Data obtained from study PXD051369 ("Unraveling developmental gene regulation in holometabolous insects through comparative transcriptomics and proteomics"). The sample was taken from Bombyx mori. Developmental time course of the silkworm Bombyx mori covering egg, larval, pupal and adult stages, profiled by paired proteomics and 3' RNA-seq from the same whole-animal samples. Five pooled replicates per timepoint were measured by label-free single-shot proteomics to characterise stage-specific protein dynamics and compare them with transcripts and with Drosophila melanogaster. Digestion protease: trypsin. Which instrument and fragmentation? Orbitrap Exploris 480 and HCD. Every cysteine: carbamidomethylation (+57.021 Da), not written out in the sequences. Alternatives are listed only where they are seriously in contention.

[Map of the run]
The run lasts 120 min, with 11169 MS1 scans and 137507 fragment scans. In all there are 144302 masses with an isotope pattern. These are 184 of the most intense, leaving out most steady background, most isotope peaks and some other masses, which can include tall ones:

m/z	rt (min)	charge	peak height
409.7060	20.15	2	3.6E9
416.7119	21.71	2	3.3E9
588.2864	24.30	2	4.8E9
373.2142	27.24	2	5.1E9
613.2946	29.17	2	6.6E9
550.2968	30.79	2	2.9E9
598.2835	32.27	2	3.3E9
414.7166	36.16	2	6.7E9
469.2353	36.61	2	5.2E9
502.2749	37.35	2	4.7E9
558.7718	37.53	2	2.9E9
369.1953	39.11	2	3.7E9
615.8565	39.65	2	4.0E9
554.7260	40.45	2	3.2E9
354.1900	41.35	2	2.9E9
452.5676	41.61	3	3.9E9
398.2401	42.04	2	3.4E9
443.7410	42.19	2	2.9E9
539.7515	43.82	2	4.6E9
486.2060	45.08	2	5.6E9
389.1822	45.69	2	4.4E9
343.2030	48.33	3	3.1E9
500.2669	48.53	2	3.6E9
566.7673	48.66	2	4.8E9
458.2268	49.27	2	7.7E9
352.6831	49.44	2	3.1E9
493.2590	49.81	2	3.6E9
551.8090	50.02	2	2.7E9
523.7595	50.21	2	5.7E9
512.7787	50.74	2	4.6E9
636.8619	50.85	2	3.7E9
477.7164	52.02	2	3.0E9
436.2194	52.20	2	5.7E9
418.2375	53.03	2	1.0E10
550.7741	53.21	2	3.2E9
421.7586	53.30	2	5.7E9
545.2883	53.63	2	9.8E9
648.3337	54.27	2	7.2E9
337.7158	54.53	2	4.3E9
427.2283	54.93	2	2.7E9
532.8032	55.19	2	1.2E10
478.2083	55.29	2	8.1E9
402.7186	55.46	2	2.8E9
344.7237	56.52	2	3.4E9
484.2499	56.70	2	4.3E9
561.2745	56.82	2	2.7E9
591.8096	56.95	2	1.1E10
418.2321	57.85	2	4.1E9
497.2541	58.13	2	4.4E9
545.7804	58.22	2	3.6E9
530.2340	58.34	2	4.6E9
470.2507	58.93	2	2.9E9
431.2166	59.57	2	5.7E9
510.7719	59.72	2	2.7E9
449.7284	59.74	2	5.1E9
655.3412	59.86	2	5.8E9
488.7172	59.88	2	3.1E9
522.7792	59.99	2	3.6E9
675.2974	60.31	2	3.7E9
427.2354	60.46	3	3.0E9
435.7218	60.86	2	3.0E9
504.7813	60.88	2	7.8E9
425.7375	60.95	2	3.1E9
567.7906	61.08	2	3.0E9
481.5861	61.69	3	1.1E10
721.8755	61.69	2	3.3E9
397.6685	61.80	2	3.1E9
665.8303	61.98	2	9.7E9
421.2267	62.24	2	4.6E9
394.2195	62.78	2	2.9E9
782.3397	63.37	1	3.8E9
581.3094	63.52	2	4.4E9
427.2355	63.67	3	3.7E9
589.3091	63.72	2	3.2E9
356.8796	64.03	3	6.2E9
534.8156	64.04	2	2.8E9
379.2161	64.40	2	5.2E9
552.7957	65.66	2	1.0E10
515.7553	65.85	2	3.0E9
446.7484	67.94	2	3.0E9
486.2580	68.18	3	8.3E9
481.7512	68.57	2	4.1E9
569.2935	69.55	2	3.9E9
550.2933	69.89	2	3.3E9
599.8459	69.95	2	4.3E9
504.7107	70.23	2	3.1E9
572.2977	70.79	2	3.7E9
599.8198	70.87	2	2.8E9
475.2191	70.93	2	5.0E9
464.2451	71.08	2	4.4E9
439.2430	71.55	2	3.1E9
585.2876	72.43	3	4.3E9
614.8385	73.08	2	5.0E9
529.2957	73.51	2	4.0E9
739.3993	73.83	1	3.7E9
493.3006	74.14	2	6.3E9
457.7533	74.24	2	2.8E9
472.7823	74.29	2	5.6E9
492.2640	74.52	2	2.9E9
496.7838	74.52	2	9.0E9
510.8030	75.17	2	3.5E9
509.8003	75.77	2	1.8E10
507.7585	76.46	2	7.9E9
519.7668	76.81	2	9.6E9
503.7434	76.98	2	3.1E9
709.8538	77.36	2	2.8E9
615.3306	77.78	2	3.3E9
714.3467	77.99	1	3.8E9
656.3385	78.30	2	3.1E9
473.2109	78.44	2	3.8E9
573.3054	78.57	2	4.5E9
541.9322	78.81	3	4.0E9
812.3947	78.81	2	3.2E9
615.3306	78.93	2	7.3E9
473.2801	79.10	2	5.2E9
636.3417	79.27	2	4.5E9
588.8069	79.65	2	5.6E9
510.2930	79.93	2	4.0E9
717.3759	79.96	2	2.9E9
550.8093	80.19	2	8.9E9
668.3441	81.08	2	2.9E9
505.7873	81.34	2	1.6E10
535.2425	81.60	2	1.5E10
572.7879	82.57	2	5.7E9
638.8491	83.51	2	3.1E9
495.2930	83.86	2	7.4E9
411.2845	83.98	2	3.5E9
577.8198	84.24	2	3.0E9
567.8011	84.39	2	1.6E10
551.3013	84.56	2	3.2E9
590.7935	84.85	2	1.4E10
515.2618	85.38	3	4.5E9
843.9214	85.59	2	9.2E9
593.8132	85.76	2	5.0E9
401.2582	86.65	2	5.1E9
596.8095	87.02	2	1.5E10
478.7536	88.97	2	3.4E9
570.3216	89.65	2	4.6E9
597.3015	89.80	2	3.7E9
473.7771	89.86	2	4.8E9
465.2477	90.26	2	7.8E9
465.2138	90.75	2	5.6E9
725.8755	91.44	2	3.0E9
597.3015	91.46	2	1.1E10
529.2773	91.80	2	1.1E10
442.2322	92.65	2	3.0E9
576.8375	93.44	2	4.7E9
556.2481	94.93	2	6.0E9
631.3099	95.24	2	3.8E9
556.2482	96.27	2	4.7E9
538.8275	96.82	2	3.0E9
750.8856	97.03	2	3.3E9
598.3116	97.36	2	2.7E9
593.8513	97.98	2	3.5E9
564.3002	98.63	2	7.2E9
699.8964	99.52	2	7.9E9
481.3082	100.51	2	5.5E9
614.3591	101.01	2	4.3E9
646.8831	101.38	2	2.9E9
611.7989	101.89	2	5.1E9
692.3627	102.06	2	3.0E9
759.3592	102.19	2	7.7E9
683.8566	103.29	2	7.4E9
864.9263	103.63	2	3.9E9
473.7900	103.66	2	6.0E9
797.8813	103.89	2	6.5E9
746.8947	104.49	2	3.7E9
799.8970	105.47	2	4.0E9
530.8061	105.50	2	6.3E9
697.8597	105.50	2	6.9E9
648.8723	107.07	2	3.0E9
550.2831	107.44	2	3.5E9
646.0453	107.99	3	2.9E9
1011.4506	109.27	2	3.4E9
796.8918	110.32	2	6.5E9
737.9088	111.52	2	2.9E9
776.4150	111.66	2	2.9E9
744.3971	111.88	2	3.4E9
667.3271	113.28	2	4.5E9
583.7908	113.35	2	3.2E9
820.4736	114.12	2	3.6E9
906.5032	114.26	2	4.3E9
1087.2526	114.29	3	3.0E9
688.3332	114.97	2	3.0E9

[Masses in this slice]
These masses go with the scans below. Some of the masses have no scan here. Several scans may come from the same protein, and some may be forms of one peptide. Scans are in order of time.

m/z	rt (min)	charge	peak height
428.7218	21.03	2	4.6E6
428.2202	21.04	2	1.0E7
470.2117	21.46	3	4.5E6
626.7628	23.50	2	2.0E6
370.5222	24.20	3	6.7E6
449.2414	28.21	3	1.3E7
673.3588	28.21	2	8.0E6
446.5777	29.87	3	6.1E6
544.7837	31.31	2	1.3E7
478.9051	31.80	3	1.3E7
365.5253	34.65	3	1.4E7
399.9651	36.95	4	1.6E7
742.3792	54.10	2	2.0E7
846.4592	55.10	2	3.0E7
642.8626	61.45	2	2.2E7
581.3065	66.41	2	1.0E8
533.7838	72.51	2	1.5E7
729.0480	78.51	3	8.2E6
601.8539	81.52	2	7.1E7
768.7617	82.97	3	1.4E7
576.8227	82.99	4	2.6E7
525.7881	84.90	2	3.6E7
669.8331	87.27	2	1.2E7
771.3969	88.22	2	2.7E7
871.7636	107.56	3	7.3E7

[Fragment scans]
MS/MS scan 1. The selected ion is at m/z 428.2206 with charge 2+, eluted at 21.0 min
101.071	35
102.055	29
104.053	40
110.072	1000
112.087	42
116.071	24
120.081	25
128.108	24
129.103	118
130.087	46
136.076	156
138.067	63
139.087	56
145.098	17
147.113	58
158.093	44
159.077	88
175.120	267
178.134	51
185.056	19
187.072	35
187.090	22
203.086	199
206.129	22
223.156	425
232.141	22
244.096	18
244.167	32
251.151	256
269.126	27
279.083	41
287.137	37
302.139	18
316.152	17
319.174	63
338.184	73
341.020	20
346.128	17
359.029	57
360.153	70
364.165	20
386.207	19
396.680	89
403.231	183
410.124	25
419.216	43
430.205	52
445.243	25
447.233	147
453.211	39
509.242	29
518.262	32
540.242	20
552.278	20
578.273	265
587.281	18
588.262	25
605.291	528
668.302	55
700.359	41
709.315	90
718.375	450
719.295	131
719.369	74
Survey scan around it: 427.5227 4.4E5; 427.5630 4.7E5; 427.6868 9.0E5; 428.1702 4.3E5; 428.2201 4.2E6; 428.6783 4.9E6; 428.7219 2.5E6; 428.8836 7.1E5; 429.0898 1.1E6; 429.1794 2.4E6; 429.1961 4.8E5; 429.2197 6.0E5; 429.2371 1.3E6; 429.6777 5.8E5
Proposed sequence: HLSDVER - very strong
From: Karst (A0A8R2M7B4)
Fragment assignments: imm E 102.055, imm H 110.072, imm R-NH3 112.087, y1-NH3 158.093, y1 175.120, a2 223.156, b2 251.151, y2-NH3 287.137, int(LSD) 316.152, b3 338.184, y3-NH3 386.207, y3 403.231, parent-H2O++ 419.216, b4 453.211, y4 518.262, b5 552.278, y5-H2O 587.281, y5-NH3 588.262, y5 605.291, y6-H2O 700.359, y6 718.375
Looks chimeric with: M[Oxidation]MMQSGR [z=2] - y2 232.141, b2 279.083, y3 319.174, b3 410.124, y4 447.233, y5 578.273, y6 709.315

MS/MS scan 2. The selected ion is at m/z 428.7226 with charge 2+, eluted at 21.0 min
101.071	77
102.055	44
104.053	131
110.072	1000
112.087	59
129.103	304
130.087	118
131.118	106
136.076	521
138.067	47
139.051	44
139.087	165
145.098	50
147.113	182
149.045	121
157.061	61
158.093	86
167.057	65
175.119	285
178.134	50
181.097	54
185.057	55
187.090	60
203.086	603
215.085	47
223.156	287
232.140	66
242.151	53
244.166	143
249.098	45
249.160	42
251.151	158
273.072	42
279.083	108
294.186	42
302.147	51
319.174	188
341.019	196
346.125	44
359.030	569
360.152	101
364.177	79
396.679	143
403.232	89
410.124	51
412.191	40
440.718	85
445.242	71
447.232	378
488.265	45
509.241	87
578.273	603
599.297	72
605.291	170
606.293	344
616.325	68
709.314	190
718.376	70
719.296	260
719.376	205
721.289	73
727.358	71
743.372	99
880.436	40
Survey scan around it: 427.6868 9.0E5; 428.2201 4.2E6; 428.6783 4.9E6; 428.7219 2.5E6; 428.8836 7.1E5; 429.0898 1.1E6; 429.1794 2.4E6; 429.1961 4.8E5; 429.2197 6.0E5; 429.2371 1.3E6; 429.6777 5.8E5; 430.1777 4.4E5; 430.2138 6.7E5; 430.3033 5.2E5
Proposed sequence: HLSDVER isolated at M+1 - weak
From: Karst (A0A8R2M7B4), if the peptide is right
Fragment assignments: imm E 102.055, imm H 110.072, imm R-NH3 112.087, y1-NH3 158.093, y1 175.119, a2 223.156, b2 251.151, y3 403.232, y5 605.291, y5 isotope 606.293, y6 718.376, y6 isotope 719.376

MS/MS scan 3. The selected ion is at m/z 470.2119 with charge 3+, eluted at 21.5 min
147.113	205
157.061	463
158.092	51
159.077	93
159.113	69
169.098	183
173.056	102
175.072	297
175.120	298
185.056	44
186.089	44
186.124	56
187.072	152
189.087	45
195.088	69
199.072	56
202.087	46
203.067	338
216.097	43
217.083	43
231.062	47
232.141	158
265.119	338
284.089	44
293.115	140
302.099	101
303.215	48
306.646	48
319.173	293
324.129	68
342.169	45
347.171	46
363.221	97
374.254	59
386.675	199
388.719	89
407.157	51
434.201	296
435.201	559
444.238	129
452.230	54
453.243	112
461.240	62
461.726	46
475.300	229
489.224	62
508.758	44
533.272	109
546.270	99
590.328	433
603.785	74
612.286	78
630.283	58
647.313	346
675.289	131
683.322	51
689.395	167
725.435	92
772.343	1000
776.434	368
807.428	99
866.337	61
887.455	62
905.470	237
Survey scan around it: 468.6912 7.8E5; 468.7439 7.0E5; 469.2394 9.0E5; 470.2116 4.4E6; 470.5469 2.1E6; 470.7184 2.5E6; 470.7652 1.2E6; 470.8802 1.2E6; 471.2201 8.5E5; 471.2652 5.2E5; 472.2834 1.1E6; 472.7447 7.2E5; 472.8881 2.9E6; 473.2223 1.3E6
Proposed sequence: SDDGEESVDTAKR - very strong
From: Karst (A0A8R2M7B4)
Fragment assignments: y1-NH3 158.092, a2 175.072, y1 175.120, b2-H2O 185.056, b2 203.067, int(DGE-H2O) 284.089, int(DGE) 302.099, y2 303.215, y3 374.254, y7++ 388.719, y8-H2O++ 444.238, y8++ 453.243, y4 475.300, y9-H2O++ 508.758, y10++ 546.270, y5 590.328, y11++ 603.785, y6 689.395, y7 776.434, y8-H2O 887.455, y8 905.470

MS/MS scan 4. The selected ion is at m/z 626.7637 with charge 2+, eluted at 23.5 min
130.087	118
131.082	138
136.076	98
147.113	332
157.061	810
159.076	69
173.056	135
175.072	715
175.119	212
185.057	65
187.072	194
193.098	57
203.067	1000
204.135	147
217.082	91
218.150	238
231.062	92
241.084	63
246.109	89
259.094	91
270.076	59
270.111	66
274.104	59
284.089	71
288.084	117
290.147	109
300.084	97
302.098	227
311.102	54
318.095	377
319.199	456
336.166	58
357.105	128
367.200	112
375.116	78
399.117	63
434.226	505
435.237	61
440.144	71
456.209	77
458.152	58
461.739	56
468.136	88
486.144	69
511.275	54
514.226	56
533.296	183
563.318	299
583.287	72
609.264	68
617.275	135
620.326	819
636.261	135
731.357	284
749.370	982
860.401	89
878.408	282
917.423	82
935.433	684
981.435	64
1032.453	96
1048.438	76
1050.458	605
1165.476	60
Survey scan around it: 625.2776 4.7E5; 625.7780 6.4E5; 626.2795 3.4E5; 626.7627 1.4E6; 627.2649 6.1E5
Compared with scan 3, this peptide measures about 156.10 Da lighter. Recurring here: that scan's b2. Shifted by that mass: that scan's y2 to 147.113 (y1 here), y3 to 218.150 (y2 here), y4 to 319.199 (y3 here), y5 to 434.226 (y4 here), y6 to 533.296 (y5 here).
Proposed sequence: SDDGEESVDTAK - very strong
From: Karst (A0A8R2M7B4)
Fragment assignments: y1-NH3 130.087, y1 147.113, int(GE-CO) 159.076, int(DG) 173.056, a2 175.072, b2-H2O 185.057, int(GE) 187.072, b2 203.067, int(ES) 217.082, y2 218.150, int(DD) 231.062, int(EE-H2O) 241.084, int(EE) 259.094, int(DGE-H2O) 284.089, int(DDG) 288.084, b3-H2O 300.084, int(DGE) 302.098, b3 318.095, y3 319.199, b4-H2O 357.105, b4 375.116, y4 434.226, b5-H2O 486.144, y5 533.296, y6 620.326, y7-H2O 731.357, y7 749.370, y8-H2O 860.401, y8 878.408, y9-H2O 917.423, y9 935.433, y10-H2O 1032.453, y10 1050.458

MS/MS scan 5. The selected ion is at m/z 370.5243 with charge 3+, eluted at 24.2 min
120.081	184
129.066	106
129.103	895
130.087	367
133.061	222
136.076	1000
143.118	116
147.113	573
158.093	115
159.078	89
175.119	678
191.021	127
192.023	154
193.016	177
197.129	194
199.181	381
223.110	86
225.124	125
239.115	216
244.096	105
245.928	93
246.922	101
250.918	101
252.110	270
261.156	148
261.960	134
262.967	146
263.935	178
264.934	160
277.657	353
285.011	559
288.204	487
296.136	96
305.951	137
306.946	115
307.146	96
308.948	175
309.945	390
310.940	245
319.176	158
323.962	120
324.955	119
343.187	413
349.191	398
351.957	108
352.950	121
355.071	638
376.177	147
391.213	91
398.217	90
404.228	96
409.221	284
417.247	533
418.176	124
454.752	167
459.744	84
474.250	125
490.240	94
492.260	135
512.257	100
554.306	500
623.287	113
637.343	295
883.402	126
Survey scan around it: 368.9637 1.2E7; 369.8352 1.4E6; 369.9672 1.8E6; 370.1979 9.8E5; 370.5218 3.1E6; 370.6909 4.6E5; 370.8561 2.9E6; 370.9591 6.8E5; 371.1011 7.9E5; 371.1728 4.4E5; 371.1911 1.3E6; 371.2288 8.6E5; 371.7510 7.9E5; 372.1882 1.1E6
Proposed sequence: HTGLM[Oxidation]HELR - very strong
From: Karst (A0A8R2M7B4)
Fragment assignments: y1-NH3 158.093, y1 175.119, b2 239.115, y4++ 277.657, y2 288.204, b3 296.136, parent-CH4SO+++ 349.191, b4-H2O 391.213, b4 409.221, y3 417.247, b5-CH4SO 492.260, y4 554.306, y5-CH4SO 637.343

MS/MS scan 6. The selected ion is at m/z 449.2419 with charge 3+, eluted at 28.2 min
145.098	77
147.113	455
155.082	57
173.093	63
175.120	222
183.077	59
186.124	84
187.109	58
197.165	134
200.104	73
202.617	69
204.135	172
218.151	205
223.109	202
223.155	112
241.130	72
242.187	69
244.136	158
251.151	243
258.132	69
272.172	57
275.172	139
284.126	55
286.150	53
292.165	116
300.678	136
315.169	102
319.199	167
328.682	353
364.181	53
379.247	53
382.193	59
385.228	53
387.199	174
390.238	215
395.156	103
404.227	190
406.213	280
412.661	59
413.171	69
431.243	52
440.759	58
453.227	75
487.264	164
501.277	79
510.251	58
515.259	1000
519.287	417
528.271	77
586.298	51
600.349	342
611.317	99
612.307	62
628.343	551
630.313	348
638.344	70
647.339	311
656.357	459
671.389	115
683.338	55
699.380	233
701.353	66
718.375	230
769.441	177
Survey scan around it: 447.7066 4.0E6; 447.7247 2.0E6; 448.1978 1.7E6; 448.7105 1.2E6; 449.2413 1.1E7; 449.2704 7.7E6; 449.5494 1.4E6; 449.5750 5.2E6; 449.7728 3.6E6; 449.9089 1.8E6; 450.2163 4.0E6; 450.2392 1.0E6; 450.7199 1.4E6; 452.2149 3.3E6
Proposed sequence: TREQLAQEATAK - very strong
From: Karst (A0A8R2M7B4)
Fragment assignments: int(AT-CO) 145.098, y1 147.113, int(AT-H2O) 155.082, int(AT) 173.093, y4-NH3++ 187.109, int(AQ) 200.104, y2 218.151, b2-NH3 241.130, b4++ 258.132, int(RE) 286.150, y6-H2O++ 315.169, y3 319.199, b3 387.199, y4 390.238, a4 487.264, b4 515.259, a5 600.349, b5-NH3 611.317, b5 628.343, y6-NH3 630.313, y6 647.339, a6 671.389, b6 699.380, y7-NH3 701.353, y7 718.375
Looks chimeric with: KIHIMAGK [z=2] - y2 204.135, b2 242.187, y3 275.172, b3 379.247, y4 406.213, y6 656.357, y7 769.441

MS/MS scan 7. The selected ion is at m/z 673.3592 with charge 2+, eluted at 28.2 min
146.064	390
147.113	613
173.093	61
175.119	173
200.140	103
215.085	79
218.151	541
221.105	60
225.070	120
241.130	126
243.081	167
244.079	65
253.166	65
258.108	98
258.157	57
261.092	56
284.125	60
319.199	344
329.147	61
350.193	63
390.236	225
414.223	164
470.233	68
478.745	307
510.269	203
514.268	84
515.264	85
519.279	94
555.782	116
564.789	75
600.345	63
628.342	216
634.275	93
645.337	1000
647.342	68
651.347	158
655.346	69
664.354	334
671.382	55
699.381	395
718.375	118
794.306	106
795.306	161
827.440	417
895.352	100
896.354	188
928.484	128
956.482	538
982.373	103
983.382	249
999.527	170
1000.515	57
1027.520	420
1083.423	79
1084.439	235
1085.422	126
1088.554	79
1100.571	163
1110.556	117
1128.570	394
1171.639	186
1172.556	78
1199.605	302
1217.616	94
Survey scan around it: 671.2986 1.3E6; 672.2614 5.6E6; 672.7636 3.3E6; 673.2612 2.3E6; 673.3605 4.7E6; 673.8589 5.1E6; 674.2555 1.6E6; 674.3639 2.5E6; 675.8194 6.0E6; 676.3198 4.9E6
Same neutral mass as scan 6, at another charge and at about the same time. Recurring here: scan 6's b5, b6, y1, y2, y3, y4, y6 and y7.
Proposed sequence: TREQLAQEATAK - very strong
From: Karst (A0A8R2M7B4)
Fragment assignments: y1 147.113, int(AT) 173.093, y2-H2O 200.140, y2 218.151, b2-NH3 241.130, int(EQ) 258.108, b2 258.157, y3 319.199, int(AQE) 329.147, b6++ 350.193, y4 390.236, b7++ 414.223, b8-NH3++ 470.233, b8++ 478.745, b9++ 514.268, b4 515.264, y5 519.279, b10-H2O++ 555.782, b10++ 564.789, a5 600.345, b5 628.342, y6 647.342, parent-H2O++ 664.354, a6 671.382, b6 699.381, y7 718.375, b7 827.440, a8 928.484, b8 956.482, a9 999.527, b9 1027.520, y10 1088.554, a10 1100.571, b10-H2O 1110.556, b10 1128.570, b11 1199.605

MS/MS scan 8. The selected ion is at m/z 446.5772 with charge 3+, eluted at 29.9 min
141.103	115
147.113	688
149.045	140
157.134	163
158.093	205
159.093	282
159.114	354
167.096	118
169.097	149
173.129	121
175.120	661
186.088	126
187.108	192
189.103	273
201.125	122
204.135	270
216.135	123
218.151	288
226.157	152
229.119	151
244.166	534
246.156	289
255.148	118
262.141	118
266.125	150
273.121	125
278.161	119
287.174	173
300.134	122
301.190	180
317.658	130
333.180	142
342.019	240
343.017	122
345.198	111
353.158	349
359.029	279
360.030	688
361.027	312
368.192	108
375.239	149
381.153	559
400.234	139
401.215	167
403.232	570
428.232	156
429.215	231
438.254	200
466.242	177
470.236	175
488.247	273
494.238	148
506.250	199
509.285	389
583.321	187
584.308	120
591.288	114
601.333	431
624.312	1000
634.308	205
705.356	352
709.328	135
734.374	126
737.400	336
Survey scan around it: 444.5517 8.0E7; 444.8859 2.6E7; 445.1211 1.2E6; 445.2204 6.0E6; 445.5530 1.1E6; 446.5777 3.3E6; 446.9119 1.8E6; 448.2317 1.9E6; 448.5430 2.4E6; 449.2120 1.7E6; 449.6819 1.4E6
Proposed sequence: SKGQSLIDAGHPK - very strong
From: Karst (A0A8R2M7B4)
Fragment assignments: y1 147.113, b2 216.135, y2-H2O 226.157, y2 244.166, y5++ 255.148, int(AGH) 266.125, int(GQS) 273.121, int(DAGH) 381.153, b4 401.215, b5-H2O 470.236, b5 488.247, y5 509.285, b6-H2O 583.321, b6-NH3 584.308, b6 601.333, y6 624.312, y7 737.400

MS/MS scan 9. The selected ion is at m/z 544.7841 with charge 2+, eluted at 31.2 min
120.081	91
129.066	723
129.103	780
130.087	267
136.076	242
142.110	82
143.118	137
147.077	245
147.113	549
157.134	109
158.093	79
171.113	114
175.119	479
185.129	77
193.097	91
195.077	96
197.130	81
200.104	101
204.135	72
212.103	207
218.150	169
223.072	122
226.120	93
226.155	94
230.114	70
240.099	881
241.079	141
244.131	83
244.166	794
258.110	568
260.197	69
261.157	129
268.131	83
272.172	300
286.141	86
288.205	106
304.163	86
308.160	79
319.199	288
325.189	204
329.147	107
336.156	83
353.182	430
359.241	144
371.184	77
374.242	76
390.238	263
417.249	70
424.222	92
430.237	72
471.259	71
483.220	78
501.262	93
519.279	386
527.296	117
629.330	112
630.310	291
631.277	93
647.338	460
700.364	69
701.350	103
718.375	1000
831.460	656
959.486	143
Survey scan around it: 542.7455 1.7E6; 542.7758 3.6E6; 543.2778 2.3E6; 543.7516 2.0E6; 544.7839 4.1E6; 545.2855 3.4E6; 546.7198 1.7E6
Relative to scan 7, the neutral mass is about 257.15 Da lighter. Shared peaks include that scan's y1, y2, y3, y4, y5, y6 and y7. Moved by the same mass: scan 7's b4 to 258.110 (b2 here).
Proposed sequence: EQLAQEATAK - very strong
From: Karst (A0A8R2M7B4)
Fragment assignments: y1-H2O 129.103, y1-NH3 130.087, y1 147.113, int(LA-CO) 157.134, int(LA) 185.129, int(AQ) 200.104, y2 218.150, int(ATA-H2O) 226.120, a2 230.114, b2-H2O 240.099, int(ATA) 244.131, b2 258.110, y3 319.199, int(AQE) 329.147, b3-H2O 353.182, y4 390.238, b4-H2O 424.222, y9-H2O++ 471.259, y5 519.279, y6-H2O 629.330, y6-NH3 630.310, y6 647.338, y7-H2O 700.364, y7-NH3 701.350, y7 718.375, y8 831.460

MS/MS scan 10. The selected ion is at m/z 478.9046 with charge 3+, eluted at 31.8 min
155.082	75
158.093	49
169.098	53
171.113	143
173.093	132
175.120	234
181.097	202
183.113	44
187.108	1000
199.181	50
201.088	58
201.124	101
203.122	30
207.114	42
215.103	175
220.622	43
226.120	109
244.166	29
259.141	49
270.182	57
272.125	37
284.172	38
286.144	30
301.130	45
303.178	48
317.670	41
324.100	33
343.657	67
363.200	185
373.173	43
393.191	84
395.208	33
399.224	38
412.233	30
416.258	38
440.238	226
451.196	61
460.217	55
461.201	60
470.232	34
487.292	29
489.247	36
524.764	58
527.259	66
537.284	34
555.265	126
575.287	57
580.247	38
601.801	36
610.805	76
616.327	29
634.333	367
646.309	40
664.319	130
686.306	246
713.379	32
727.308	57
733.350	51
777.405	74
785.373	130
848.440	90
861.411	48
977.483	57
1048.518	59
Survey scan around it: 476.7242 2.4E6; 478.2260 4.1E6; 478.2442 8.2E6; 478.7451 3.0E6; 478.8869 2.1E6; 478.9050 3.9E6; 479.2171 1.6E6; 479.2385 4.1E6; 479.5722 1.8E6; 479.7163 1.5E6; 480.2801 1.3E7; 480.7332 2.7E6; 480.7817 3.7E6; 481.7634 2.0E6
Proposed sequence: DVATAEALHDQHK - very strong
From: Karst (A0A8R2M7B4)
Fragment assignments: a2 187.108, b2 215.103, int(AEA) 272.125, y2 284.172, b3 286.144, int(ATAE) 373.173, y3-NH3 395.208, y3 412.233, y8++ 489.247, y9++ 524.764, y4 527.259, y10++ 575.287, y11-H2O++ 601.801, y11++ 610.805, y5-H2O 646.309, y5 664.319, y6 777.405, y7 848.440, y8 977.483, y9 1048.518

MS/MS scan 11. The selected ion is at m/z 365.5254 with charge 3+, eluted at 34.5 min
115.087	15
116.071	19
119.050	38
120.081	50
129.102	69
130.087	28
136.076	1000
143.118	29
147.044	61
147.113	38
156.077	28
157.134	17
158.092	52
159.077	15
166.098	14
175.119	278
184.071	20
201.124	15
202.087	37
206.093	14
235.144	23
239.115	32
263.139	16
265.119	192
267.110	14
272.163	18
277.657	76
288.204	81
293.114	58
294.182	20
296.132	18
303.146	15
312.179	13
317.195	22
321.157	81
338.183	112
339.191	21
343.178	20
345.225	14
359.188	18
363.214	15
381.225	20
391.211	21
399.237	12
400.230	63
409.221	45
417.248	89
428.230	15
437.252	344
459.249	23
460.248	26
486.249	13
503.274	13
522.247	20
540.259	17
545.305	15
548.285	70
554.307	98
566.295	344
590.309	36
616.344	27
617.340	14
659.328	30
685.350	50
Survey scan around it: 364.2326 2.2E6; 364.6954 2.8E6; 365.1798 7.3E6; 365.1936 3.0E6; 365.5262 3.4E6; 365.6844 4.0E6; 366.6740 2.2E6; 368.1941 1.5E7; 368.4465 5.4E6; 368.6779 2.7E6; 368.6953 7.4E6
Proposed sequence: HTGLMHELR isolated at M+1 - very strong
From: Karst (A0A8R2M7B4)
Fragment assignments: y1-NH3 158.092, y1 175.119, b2 239.115, int(TGL) 272.163, y4++ 277.657, y2 288.204, b3 296.132, y5++ 343.178, parent-H2O+++ 359.188, a4 381.225, b4-H2O 391.211, y3-H2O 399.237, b4 409.221, y3 417.248, y7++ 428.230, b5-H2O 522.247, b5 540.259, y4 554.307, y5 685.350

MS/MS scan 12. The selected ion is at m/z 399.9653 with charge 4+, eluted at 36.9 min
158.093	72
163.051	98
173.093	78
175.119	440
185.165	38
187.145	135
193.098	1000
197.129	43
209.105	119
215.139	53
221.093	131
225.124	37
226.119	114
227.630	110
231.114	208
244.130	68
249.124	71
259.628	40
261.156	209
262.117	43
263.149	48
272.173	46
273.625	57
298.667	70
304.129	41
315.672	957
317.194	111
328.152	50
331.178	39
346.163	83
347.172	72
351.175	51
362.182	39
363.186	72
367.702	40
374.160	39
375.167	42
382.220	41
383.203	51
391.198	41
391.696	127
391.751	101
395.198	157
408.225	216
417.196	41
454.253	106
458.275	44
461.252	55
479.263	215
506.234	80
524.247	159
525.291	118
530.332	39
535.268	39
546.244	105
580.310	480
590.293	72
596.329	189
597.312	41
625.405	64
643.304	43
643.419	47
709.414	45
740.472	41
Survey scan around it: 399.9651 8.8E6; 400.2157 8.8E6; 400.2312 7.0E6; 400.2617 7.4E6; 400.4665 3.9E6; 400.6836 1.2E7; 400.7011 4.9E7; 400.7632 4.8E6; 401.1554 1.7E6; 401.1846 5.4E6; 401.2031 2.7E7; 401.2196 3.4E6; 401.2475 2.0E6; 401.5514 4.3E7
Proposed sequence: AHHAELQTLAAHAAR - very strong
From: Karst (A0A8R2M7B4)
Fragment assignments: y1-NH3 158.093, y1 175.119, b2 209.105, y4++ 227.630, y5++ 263.149, b5++ 273.625, y6++ 298.667, y3 317.194, b3-H2O 328.152, b3 346.163, b4 417.196, y4 454.253, y9-NH3++ 461.252, y5 525.291, b5 546.244, y6 596.329, y7 709.414

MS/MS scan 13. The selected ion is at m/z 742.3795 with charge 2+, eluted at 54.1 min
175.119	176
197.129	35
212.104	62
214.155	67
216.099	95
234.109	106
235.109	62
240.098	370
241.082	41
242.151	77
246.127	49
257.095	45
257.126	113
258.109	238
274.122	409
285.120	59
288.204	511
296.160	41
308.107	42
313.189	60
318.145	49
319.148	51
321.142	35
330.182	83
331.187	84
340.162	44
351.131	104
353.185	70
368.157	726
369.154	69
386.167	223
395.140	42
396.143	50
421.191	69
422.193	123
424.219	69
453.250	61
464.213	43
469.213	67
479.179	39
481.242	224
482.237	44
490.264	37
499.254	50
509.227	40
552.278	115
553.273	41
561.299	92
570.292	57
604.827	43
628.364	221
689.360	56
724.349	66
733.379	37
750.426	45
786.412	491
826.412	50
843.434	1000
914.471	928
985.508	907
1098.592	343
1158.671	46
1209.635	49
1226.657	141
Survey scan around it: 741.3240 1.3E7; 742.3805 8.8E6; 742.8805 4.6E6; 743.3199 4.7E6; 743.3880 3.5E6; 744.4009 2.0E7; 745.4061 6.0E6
Proposed sequence: EQQLAAGPGAASDLR - very strong
From: Karst (A0A8R2M7B4)
Fragment assignments: y1 175.119, int(GPG) 212.104, int(QL-CO) 214.155, b2-H2O 240.098, b2-NH3 241.082, int(QL) 242.151, int(QQ) 257.126, b2 258.109, y2 288.204, int(QLA) 313.189, b3-H2O 368.157, b3 386.167, b4-H2O 481.242, y4 490.264, b4 499.254, b5-H2O 552.278, y5 561.299, b5 570.292, y13-H2O++ 604.827, y7 689.360, parent-H2O++ 733.379, y8 786.412, y9-NH3 826.412, y9 843.434, y10 914.471, y11 985.508, y12 1098.592, y13-NH3 1209.635, y13 1226.657

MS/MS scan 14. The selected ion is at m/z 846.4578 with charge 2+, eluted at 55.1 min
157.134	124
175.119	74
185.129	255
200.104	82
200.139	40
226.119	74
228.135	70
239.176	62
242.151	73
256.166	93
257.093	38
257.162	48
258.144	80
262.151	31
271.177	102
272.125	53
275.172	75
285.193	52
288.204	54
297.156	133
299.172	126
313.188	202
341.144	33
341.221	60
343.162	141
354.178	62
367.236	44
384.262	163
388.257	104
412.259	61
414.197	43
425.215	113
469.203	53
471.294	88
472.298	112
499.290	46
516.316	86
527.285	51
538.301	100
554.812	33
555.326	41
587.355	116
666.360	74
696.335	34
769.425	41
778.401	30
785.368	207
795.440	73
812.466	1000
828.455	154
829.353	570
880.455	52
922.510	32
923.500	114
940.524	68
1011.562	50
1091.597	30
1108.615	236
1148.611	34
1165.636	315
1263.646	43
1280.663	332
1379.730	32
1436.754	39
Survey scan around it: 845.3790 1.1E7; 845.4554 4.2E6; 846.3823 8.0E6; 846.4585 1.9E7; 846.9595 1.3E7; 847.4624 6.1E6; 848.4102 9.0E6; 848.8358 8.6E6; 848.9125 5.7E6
Proposed sequence: LAAGVDGPAQPQAQLQK - very strong
From: Karst (A0A8R2M7B4)
Fragment assignments: a2 157.134, b2 185.129, int(AQ) 200.104, int(QP) 226.119, int(AGV) 228.135, int(QL) 242.151, b3 256.166, y2-H2O 257.162, y2-NH3 258.144, int(GVD) 272.125, y2 275.172, a4 285.193, int(PAQ) 297.156, int(AAGV) 299.172, b4 313.188, int(DGPA) 341.144, int(AGVD) 343.162, int(QPQ) 354.178, a5 384.262, y3 388.257, b5 412.259, int(AQPQ) 425.215, y4-NH3 499.290, y4 516.316, b6 527.285, int(PQAQL) 538.301, y10++ 554.812, y5 587.355, int(PQAQLQ) 666.360, y7-NH3 795.440, y7 812.466, b10 880.455, y8-NH3 923.500, y8 940.524, y9 1011.562, y10-NH3 1091.597, y10 1108.615, y11-NH3 1148.611, y11 1165.636, y12-NH3 1263.646, y12 1280.663, y13 1379.730, y14 1436.754

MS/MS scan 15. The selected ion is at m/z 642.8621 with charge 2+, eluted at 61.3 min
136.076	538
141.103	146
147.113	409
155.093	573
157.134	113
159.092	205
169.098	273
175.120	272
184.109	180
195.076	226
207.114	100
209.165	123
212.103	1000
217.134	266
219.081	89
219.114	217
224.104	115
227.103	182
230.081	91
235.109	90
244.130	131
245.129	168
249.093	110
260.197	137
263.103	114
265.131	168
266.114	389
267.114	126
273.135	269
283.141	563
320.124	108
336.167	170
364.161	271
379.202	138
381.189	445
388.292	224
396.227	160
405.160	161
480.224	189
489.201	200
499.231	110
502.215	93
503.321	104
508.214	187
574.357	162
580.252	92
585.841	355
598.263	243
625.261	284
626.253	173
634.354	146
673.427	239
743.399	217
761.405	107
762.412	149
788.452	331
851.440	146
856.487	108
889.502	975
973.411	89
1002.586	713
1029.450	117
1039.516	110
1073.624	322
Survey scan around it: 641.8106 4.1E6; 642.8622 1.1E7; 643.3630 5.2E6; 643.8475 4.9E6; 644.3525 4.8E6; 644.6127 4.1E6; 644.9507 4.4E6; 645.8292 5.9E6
Proposed sequence: NPALTDVADKIK - very strong
From: Karst (A0A8R2M7B4)
Fragment assignments: int(PA-CO) 141.103, y1 147.113, int(PA) 169.098, a2 184.109, b2-NH3 195.076, b2 212.103, int(DK) 244.130, y2 260.197, b3-H2O 265.131, b3-NH3 266.114, b3 283.141, b4-NH3 379.202, y3 388.292, b4 396.227, y4 503.321, y5 574.357, y11++ 585.841, parent-NH3++ 634.354, y6 673.427, y7 788.452, y8 889.502, y9 1002.586, y10 1073.624

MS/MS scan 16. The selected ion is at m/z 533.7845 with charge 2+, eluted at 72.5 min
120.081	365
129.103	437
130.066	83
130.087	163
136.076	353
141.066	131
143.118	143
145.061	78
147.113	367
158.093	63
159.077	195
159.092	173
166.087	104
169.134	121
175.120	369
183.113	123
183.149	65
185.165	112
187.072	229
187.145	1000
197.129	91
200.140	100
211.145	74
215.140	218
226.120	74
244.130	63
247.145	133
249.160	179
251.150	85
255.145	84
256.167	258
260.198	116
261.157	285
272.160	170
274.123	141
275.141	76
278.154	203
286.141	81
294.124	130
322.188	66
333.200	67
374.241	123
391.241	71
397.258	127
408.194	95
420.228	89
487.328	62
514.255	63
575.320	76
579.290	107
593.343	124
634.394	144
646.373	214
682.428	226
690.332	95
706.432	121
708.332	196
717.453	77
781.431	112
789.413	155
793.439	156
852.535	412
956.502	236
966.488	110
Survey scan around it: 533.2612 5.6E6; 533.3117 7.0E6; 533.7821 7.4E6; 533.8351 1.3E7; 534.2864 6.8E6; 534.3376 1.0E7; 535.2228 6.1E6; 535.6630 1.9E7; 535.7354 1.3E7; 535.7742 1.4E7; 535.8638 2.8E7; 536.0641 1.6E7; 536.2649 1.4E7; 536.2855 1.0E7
Proposed sequence: GEVM[Oxidation]FLINK - very strong
From: Karst (A0A8R2M7B4)
Fragment assignments: imm F 120.081, y1-H2O 129.103, y1-NH3 130.087, y1 147.113, a2 159.077, b2 187.072, y2-NH3 244.130, y2 261.157, b3 286.141, y3 374.241, int(M[Oxidation]FL) 408.194, y4 487.328, y5 634.394, y6 781.431
Looks chimeric with: TLGITALHIK [z=2] - b2 215.140, y2 260.198, b3 272.160, y3 397.258, y6 682.428, y8 852.535

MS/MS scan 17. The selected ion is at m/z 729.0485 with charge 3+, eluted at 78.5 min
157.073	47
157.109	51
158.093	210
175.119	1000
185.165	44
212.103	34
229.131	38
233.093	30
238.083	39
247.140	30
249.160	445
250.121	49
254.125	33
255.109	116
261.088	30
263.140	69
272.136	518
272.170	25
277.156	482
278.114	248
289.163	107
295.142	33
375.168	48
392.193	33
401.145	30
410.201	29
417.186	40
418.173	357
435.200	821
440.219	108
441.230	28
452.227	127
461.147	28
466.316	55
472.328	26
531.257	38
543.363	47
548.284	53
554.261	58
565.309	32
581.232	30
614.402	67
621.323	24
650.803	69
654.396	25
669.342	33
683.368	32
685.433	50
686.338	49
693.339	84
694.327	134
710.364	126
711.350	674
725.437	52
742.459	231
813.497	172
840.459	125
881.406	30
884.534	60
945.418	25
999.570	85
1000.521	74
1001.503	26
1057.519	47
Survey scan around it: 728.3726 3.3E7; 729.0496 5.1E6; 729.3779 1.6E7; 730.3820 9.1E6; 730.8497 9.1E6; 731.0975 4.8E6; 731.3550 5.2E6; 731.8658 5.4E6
Proposed sequence: RPLVSTADCGQDAAGAAALLAR isolated at M+1 - very strong
From: Karst (A0A8R2M7B4)
Fragment assignments: y1-H2O 157.109, y1-NH3 158.093, y1 175.119, y2-NH3 229.131, int(DCGQ) 461.147, b4 466.316, y4 472.328, y5 543.363, y6 614.402, b12++ 650.803, b6 654.396, y7 685.433, b7 725.437, y8 742.459, y9 813.497, b8 840.459, y10 884.534, y11 999.570, b10 1057.519

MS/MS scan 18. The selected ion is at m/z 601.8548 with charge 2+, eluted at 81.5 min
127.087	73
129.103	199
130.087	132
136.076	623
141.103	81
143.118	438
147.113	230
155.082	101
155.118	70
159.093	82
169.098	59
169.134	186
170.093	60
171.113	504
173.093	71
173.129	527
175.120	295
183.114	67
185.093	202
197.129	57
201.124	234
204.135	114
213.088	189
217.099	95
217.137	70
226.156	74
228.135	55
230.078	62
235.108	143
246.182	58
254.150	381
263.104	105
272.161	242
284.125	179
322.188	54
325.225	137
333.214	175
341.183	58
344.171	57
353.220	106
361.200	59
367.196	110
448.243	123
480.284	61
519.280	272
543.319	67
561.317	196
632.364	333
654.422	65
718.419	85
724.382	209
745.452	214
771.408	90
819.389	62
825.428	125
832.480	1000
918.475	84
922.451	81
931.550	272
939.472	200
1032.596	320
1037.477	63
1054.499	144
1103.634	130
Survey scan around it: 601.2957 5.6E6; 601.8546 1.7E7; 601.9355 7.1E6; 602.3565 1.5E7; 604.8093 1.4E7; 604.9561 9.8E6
Proposed sequence: VATVSLLADSVK - very strong
From: Karst (A0A8R2M7B4)
Fragment assignments: y1-H2O 129.103, y1-NH3 130.087, a2 143.118, y1 147.113, int(AT-H2O) 155.082, b2 171.113, int(AT) 173.093, int(TV-CO) 173.129, int(TV-H2O) 183.114, int(TV) 201.124, y2 246.182, b3-H2O 254.150, b3 272.161, y3 333.214, b4-H2O 353.220, y4 448.243, y5 519.280, y11-H2O++ 543.319, y6 632.364, y7 745.452, y8 832.480, y9 931.550, y10 1032.596, y11 1103.634
Looks chimeric with: FDNTYSLWR [z=2] - y1 175.120, b2 263.104, y2 361.200, y4 561.317, y5 724.382, y6 825.428, y7 939.472, y8 1054.499

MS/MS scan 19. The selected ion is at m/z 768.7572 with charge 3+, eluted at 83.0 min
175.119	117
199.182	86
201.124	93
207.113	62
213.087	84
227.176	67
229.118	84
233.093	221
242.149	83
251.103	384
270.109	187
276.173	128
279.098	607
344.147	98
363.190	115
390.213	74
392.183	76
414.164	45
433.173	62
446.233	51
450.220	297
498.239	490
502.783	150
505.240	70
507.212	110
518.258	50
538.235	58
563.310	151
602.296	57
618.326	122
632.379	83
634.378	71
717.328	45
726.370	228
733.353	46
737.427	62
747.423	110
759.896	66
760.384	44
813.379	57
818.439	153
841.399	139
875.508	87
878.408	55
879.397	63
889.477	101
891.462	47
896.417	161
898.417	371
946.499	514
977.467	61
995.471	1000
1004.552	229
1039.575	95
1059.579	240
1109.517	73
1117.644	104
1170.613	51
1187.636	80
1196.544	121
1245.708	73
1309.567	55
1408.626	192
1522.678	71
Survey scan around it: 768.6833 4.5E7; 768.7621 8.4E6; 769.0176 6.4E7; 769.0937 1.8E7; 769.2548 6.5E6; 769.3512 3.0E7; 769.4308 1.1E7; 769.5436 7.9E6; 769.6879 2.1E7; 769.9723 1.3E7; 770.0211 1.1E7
Proposed sequence: LLQAHALQELQLGAADESLKR - strong
From: Karst (A0A8R2M7B4)
Fragment assignments: y1 175.119, a2 199.182, b2 227.176, int(LGA) 242.149, b9++ 502.783, y5 632.379, b6 634.378, y7 818.439, b8 875.508, y8 889.477, y9 946.499, b9 1004.552, y10 1059.579, b10 1117.644, y11-NH3 1170.613, y11 1187.636, b11 1245.708
Looks chimeric with: YDLDFKNPDSNPGDYLSSEK [z=3] - b2 279.098, y3 363.190, b3 392.183, y4 450.220, b4 507.212, y6 726.370, y7 841.399, b7 896.417, y8 898.417, y9 995.471, y10 1109.517, y11 1196.544, b11 1309.567, y13 1408.626, y14 1522.678

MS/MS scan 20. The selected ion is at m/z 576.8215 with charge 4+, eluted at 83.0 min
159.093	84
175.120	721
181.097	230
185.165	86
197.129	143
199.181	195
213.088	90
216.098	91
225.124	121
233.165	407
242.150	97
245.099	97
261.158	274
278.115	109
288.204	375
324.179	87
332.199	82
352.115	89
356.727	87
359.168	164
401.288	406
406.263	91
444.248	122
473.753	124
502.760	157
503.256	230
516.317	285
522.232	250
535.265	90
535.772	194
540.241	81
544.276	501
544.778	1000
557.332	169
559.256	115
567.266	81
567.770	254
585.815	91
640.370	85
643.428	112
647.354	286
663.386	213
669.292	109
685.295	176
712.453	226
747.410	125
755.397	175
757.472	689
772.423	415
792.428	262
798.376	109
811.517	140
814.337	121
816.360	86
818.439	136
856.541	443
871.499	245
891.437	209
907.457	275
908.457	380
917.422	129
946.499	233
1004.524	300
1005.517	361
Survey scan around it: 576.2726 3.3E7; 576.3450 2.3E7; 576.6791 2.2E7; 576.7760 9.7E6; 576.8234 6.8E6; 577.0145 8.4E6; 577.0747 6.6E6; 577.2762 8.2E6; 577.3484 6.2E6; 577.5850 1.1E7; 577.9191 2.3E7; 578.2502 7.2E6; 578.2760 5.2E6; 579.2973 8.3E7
The same neutral mass as scan 19, in a different charge state and at about the same time. The peaks in common include that scan's y1, y7 and y9.
Proposed sequence: LLQAHALQELQLGAADESLKR - weak
From: Karst (A0A8R2M7B4), if the peptide is right
Fragment assignments: y1 175.120, a2 199.181, y9++ 473.753, y11-NH3++ 585.815, y7 818.439, y9 946.499
Looks chimeric with: RSDYYETFEFMDK [z=3] - b3 359.168, b4 522.232, y5 669.292, b5 685.295, b6 814.337, y6 816.360

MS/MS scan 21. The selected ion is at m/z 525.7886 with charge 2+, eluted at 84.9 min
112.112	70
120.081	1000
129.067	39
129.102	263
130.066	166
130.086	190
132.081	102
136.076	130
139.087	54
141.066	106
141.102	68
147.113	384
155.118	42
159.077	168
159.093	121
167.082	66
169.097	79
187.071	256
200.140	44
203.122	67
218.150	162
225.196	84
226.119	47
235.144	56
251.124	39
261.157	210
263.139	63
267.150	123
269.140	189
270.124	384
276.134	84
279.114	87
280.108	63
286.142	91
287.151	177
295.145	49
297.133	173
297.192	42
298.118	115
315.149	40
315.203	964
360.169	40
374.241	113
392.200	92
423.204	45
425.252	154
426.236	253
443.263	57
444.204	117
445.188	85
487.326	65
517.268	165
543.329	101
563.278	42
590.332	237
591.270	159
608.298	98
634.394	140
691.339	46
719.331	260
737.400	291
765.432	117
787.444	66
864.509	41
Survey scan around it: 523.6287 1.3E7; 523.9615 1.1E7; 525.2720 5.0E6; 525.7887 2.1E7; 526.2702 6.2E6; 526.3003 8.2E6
Relative to scan 16, this peptide measures about 15.99 Da lighter. The peaks in common include that scan's b2, b3, y1, y2, y3, y4 and y5. Shifted by that mass: scan 16's y6 to 765.432.
Proposed sequence: GEVMFLINK - very strong
From: Karst (A0A8R2M7B4)
Fragment assignments: imm F 120.081, y1-H2O 129.102, y1-NH3 130.086, y1 147.113, a2 159.077, b2 187.071, y2 261.157, b3 286.142, y3 374.241, int(MFL) 392.200, y4 487.326, parent-NH3++ 517.268, y5 634.394, y6 765.432, y7 864.509

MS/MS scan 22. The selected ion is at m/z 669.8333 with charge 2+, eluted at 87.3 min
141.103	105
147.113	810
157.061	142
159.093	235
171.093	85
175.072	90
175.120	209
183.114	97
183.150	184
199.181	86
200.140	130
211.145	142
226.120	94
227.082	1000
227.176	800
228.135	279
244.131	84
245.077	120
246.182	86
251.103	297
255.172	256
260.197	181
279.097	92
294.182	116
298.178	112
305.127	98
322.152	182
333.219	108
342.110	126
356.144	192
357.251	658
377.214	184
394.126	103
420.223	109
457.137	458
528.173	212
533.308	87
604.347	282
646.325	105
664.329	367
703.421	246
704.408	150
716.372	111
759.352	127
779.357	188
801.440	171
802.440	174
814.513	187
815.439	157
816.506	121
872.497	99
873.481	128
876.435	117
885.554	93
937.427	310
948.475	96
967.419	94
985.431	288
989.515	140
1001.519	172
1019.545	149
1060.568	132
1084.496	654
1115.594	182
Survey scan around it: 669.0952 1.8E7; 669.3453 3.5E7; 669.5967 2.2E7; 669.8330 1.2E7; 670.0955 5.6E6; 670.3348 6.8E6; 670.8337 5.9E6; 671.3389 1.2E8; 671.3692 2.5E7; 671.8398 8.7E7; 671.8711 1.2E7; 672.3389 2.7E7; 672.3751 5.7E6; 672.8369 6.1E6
Proposed sequence: DYDELVALSSAR - strong
From: Karst (A0A8R2M7B4)
Fragment assignments: y1 175.120, a2 251.103, b2 279.097, b3 394.126, y4 420.223, y5 533.308, y6 604.347, y7 703.421, y8 816.506, y10 1060.568

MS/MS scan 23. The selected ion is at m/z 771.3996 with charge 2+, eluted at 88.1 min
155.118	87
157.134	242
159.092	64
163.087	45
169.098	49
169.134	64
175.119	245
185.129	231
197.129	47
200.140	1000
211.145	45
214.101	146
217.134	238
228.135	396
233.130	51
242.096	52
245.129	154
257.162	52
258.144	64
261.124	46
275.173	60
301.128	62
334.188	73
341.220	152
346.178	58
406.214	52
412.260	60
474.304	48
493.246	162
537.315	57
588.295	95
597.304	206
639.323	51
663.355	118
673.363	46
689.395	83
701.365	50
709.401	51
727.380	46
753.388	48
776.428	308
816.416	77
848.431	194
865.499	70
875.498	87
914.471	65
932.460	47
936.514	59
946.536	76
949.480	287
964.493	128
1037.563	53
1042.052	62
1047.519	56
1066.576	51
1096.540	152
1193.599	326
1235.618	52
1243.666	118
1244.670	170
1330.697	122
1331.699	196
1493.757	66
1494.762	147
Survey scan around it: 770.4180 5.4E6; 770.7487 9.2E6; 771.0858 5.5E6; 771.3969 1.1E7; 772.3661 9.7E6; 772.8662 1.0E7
Proposed sequence: ALYPFTGQGISMQK isolated at M+1 - very strong
From: Karst (A0A8R2M7B4)
Fragment assignments: a2 157.134, b2 185.129, y2-H2O 257.162, y2-NH3 258.144, y2 275.173, int(PFT) 346.178, y3 406.214, y4 493.246, y11-H2O++ 588.295, y11++ 597.304, y6 663.355, y8 848.431, y9-NH3 932.460, y9 949.480, y10 1096.540, y11 1193.599

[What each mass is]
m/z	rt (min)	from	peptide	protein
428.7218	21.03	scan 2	HLSDVER isolated at M+1 (uncertain)	Karst (A0A8R2M7B4), if the peptide is right
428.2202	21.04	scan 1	HLSDVER	Karst (A0A8R2M7B4)
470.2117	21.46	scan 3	SDDGEESVDTAKR	Karst (A0A8R2M7B4)
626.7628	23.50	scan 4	SDDGEESVDTAK	Karst (A0A8R2M7B4)
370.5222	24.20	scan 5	HTGLM[Oxidation]HELR	Karst (A0A8R2M7B4)
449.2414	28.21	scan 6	TREQLAQEATAK	Karst (A0A8R2M7B4)
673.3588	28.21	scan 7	TREQLAQEATAK	Karst (A0A8R2M7B4)
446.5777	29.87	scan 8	SKGQSLIDAGHPK	Karst (A0A8R2M7B4)
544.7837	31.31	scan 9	EQLAQEATAK	Karst (A0A8R2M7B4)
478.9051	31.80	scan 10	DVATAEALHDQHK	Karst (A0A8R2M7B4)
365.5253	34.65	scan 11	HTGLMHELR isolated at M+1	Karst (A0A8R2M7B4)
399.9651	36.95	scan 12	AHHAELQTLAAHAAR	Karst (A0A8R2M7B4)
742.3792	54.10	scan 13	EQQLAAGPGAASDLR	Karst (A0A8R2M7B4)
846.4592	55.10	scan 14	LAAGVDGPAQPQAQLQK	Karst (A0A8R2M7B4)
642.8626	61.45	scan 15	NPALTDVADKIK	Karst (A0A8R2M7B4)
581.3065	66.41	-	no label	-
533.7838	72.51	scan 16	GEVM[Oxidation]FLINK	Karst (A0A8R2M7B4)
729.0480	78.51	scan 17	RPLVSTADCGQDAAGAAALLAR isolated at M+1	Karst (A0A8R2M7B4)
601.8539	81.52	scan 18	VATVSLLADSVK	Karst (A0A8R2M7B4)
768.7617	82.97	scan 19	LLQAHALQELQLGAADESLKR	Karst (A0A8R2M7B4)
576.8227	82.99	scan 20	LLQAHALQELQLGAADESLKR (uncertain)	Karst (A0A8R2M7B4), if the peptide is right
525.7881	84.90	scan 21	GEVMFLINK	Karst (A0A8R2M7B4)
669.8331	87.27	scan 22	DYDELVALSSAR	Karst (A0A8R2M7B4)
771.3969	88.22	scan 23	ALYPFTGQGISMQK isolated at M+1	Karst (A0A8R2M7B4)
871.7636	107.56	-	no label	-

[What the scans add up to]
- Scans 1, 3, 4, 5, 6, 7, 8, 9, 10, 11, 12, 13, 14, 15, 16, 17, 18, 19, 21, 22 and 23: 18 peptides of Karst (A0A8R2M7B4). These scans cover residues 571-598, 602-618, 687-695, 706-718, 771-792, 802-816, 878-900, 989-1000, 1033-1045, 1131-1145, 1168-1179, 1237-1261 and 1288-1299 of its 4123 residues. Scans 2 and 20 may belong here too.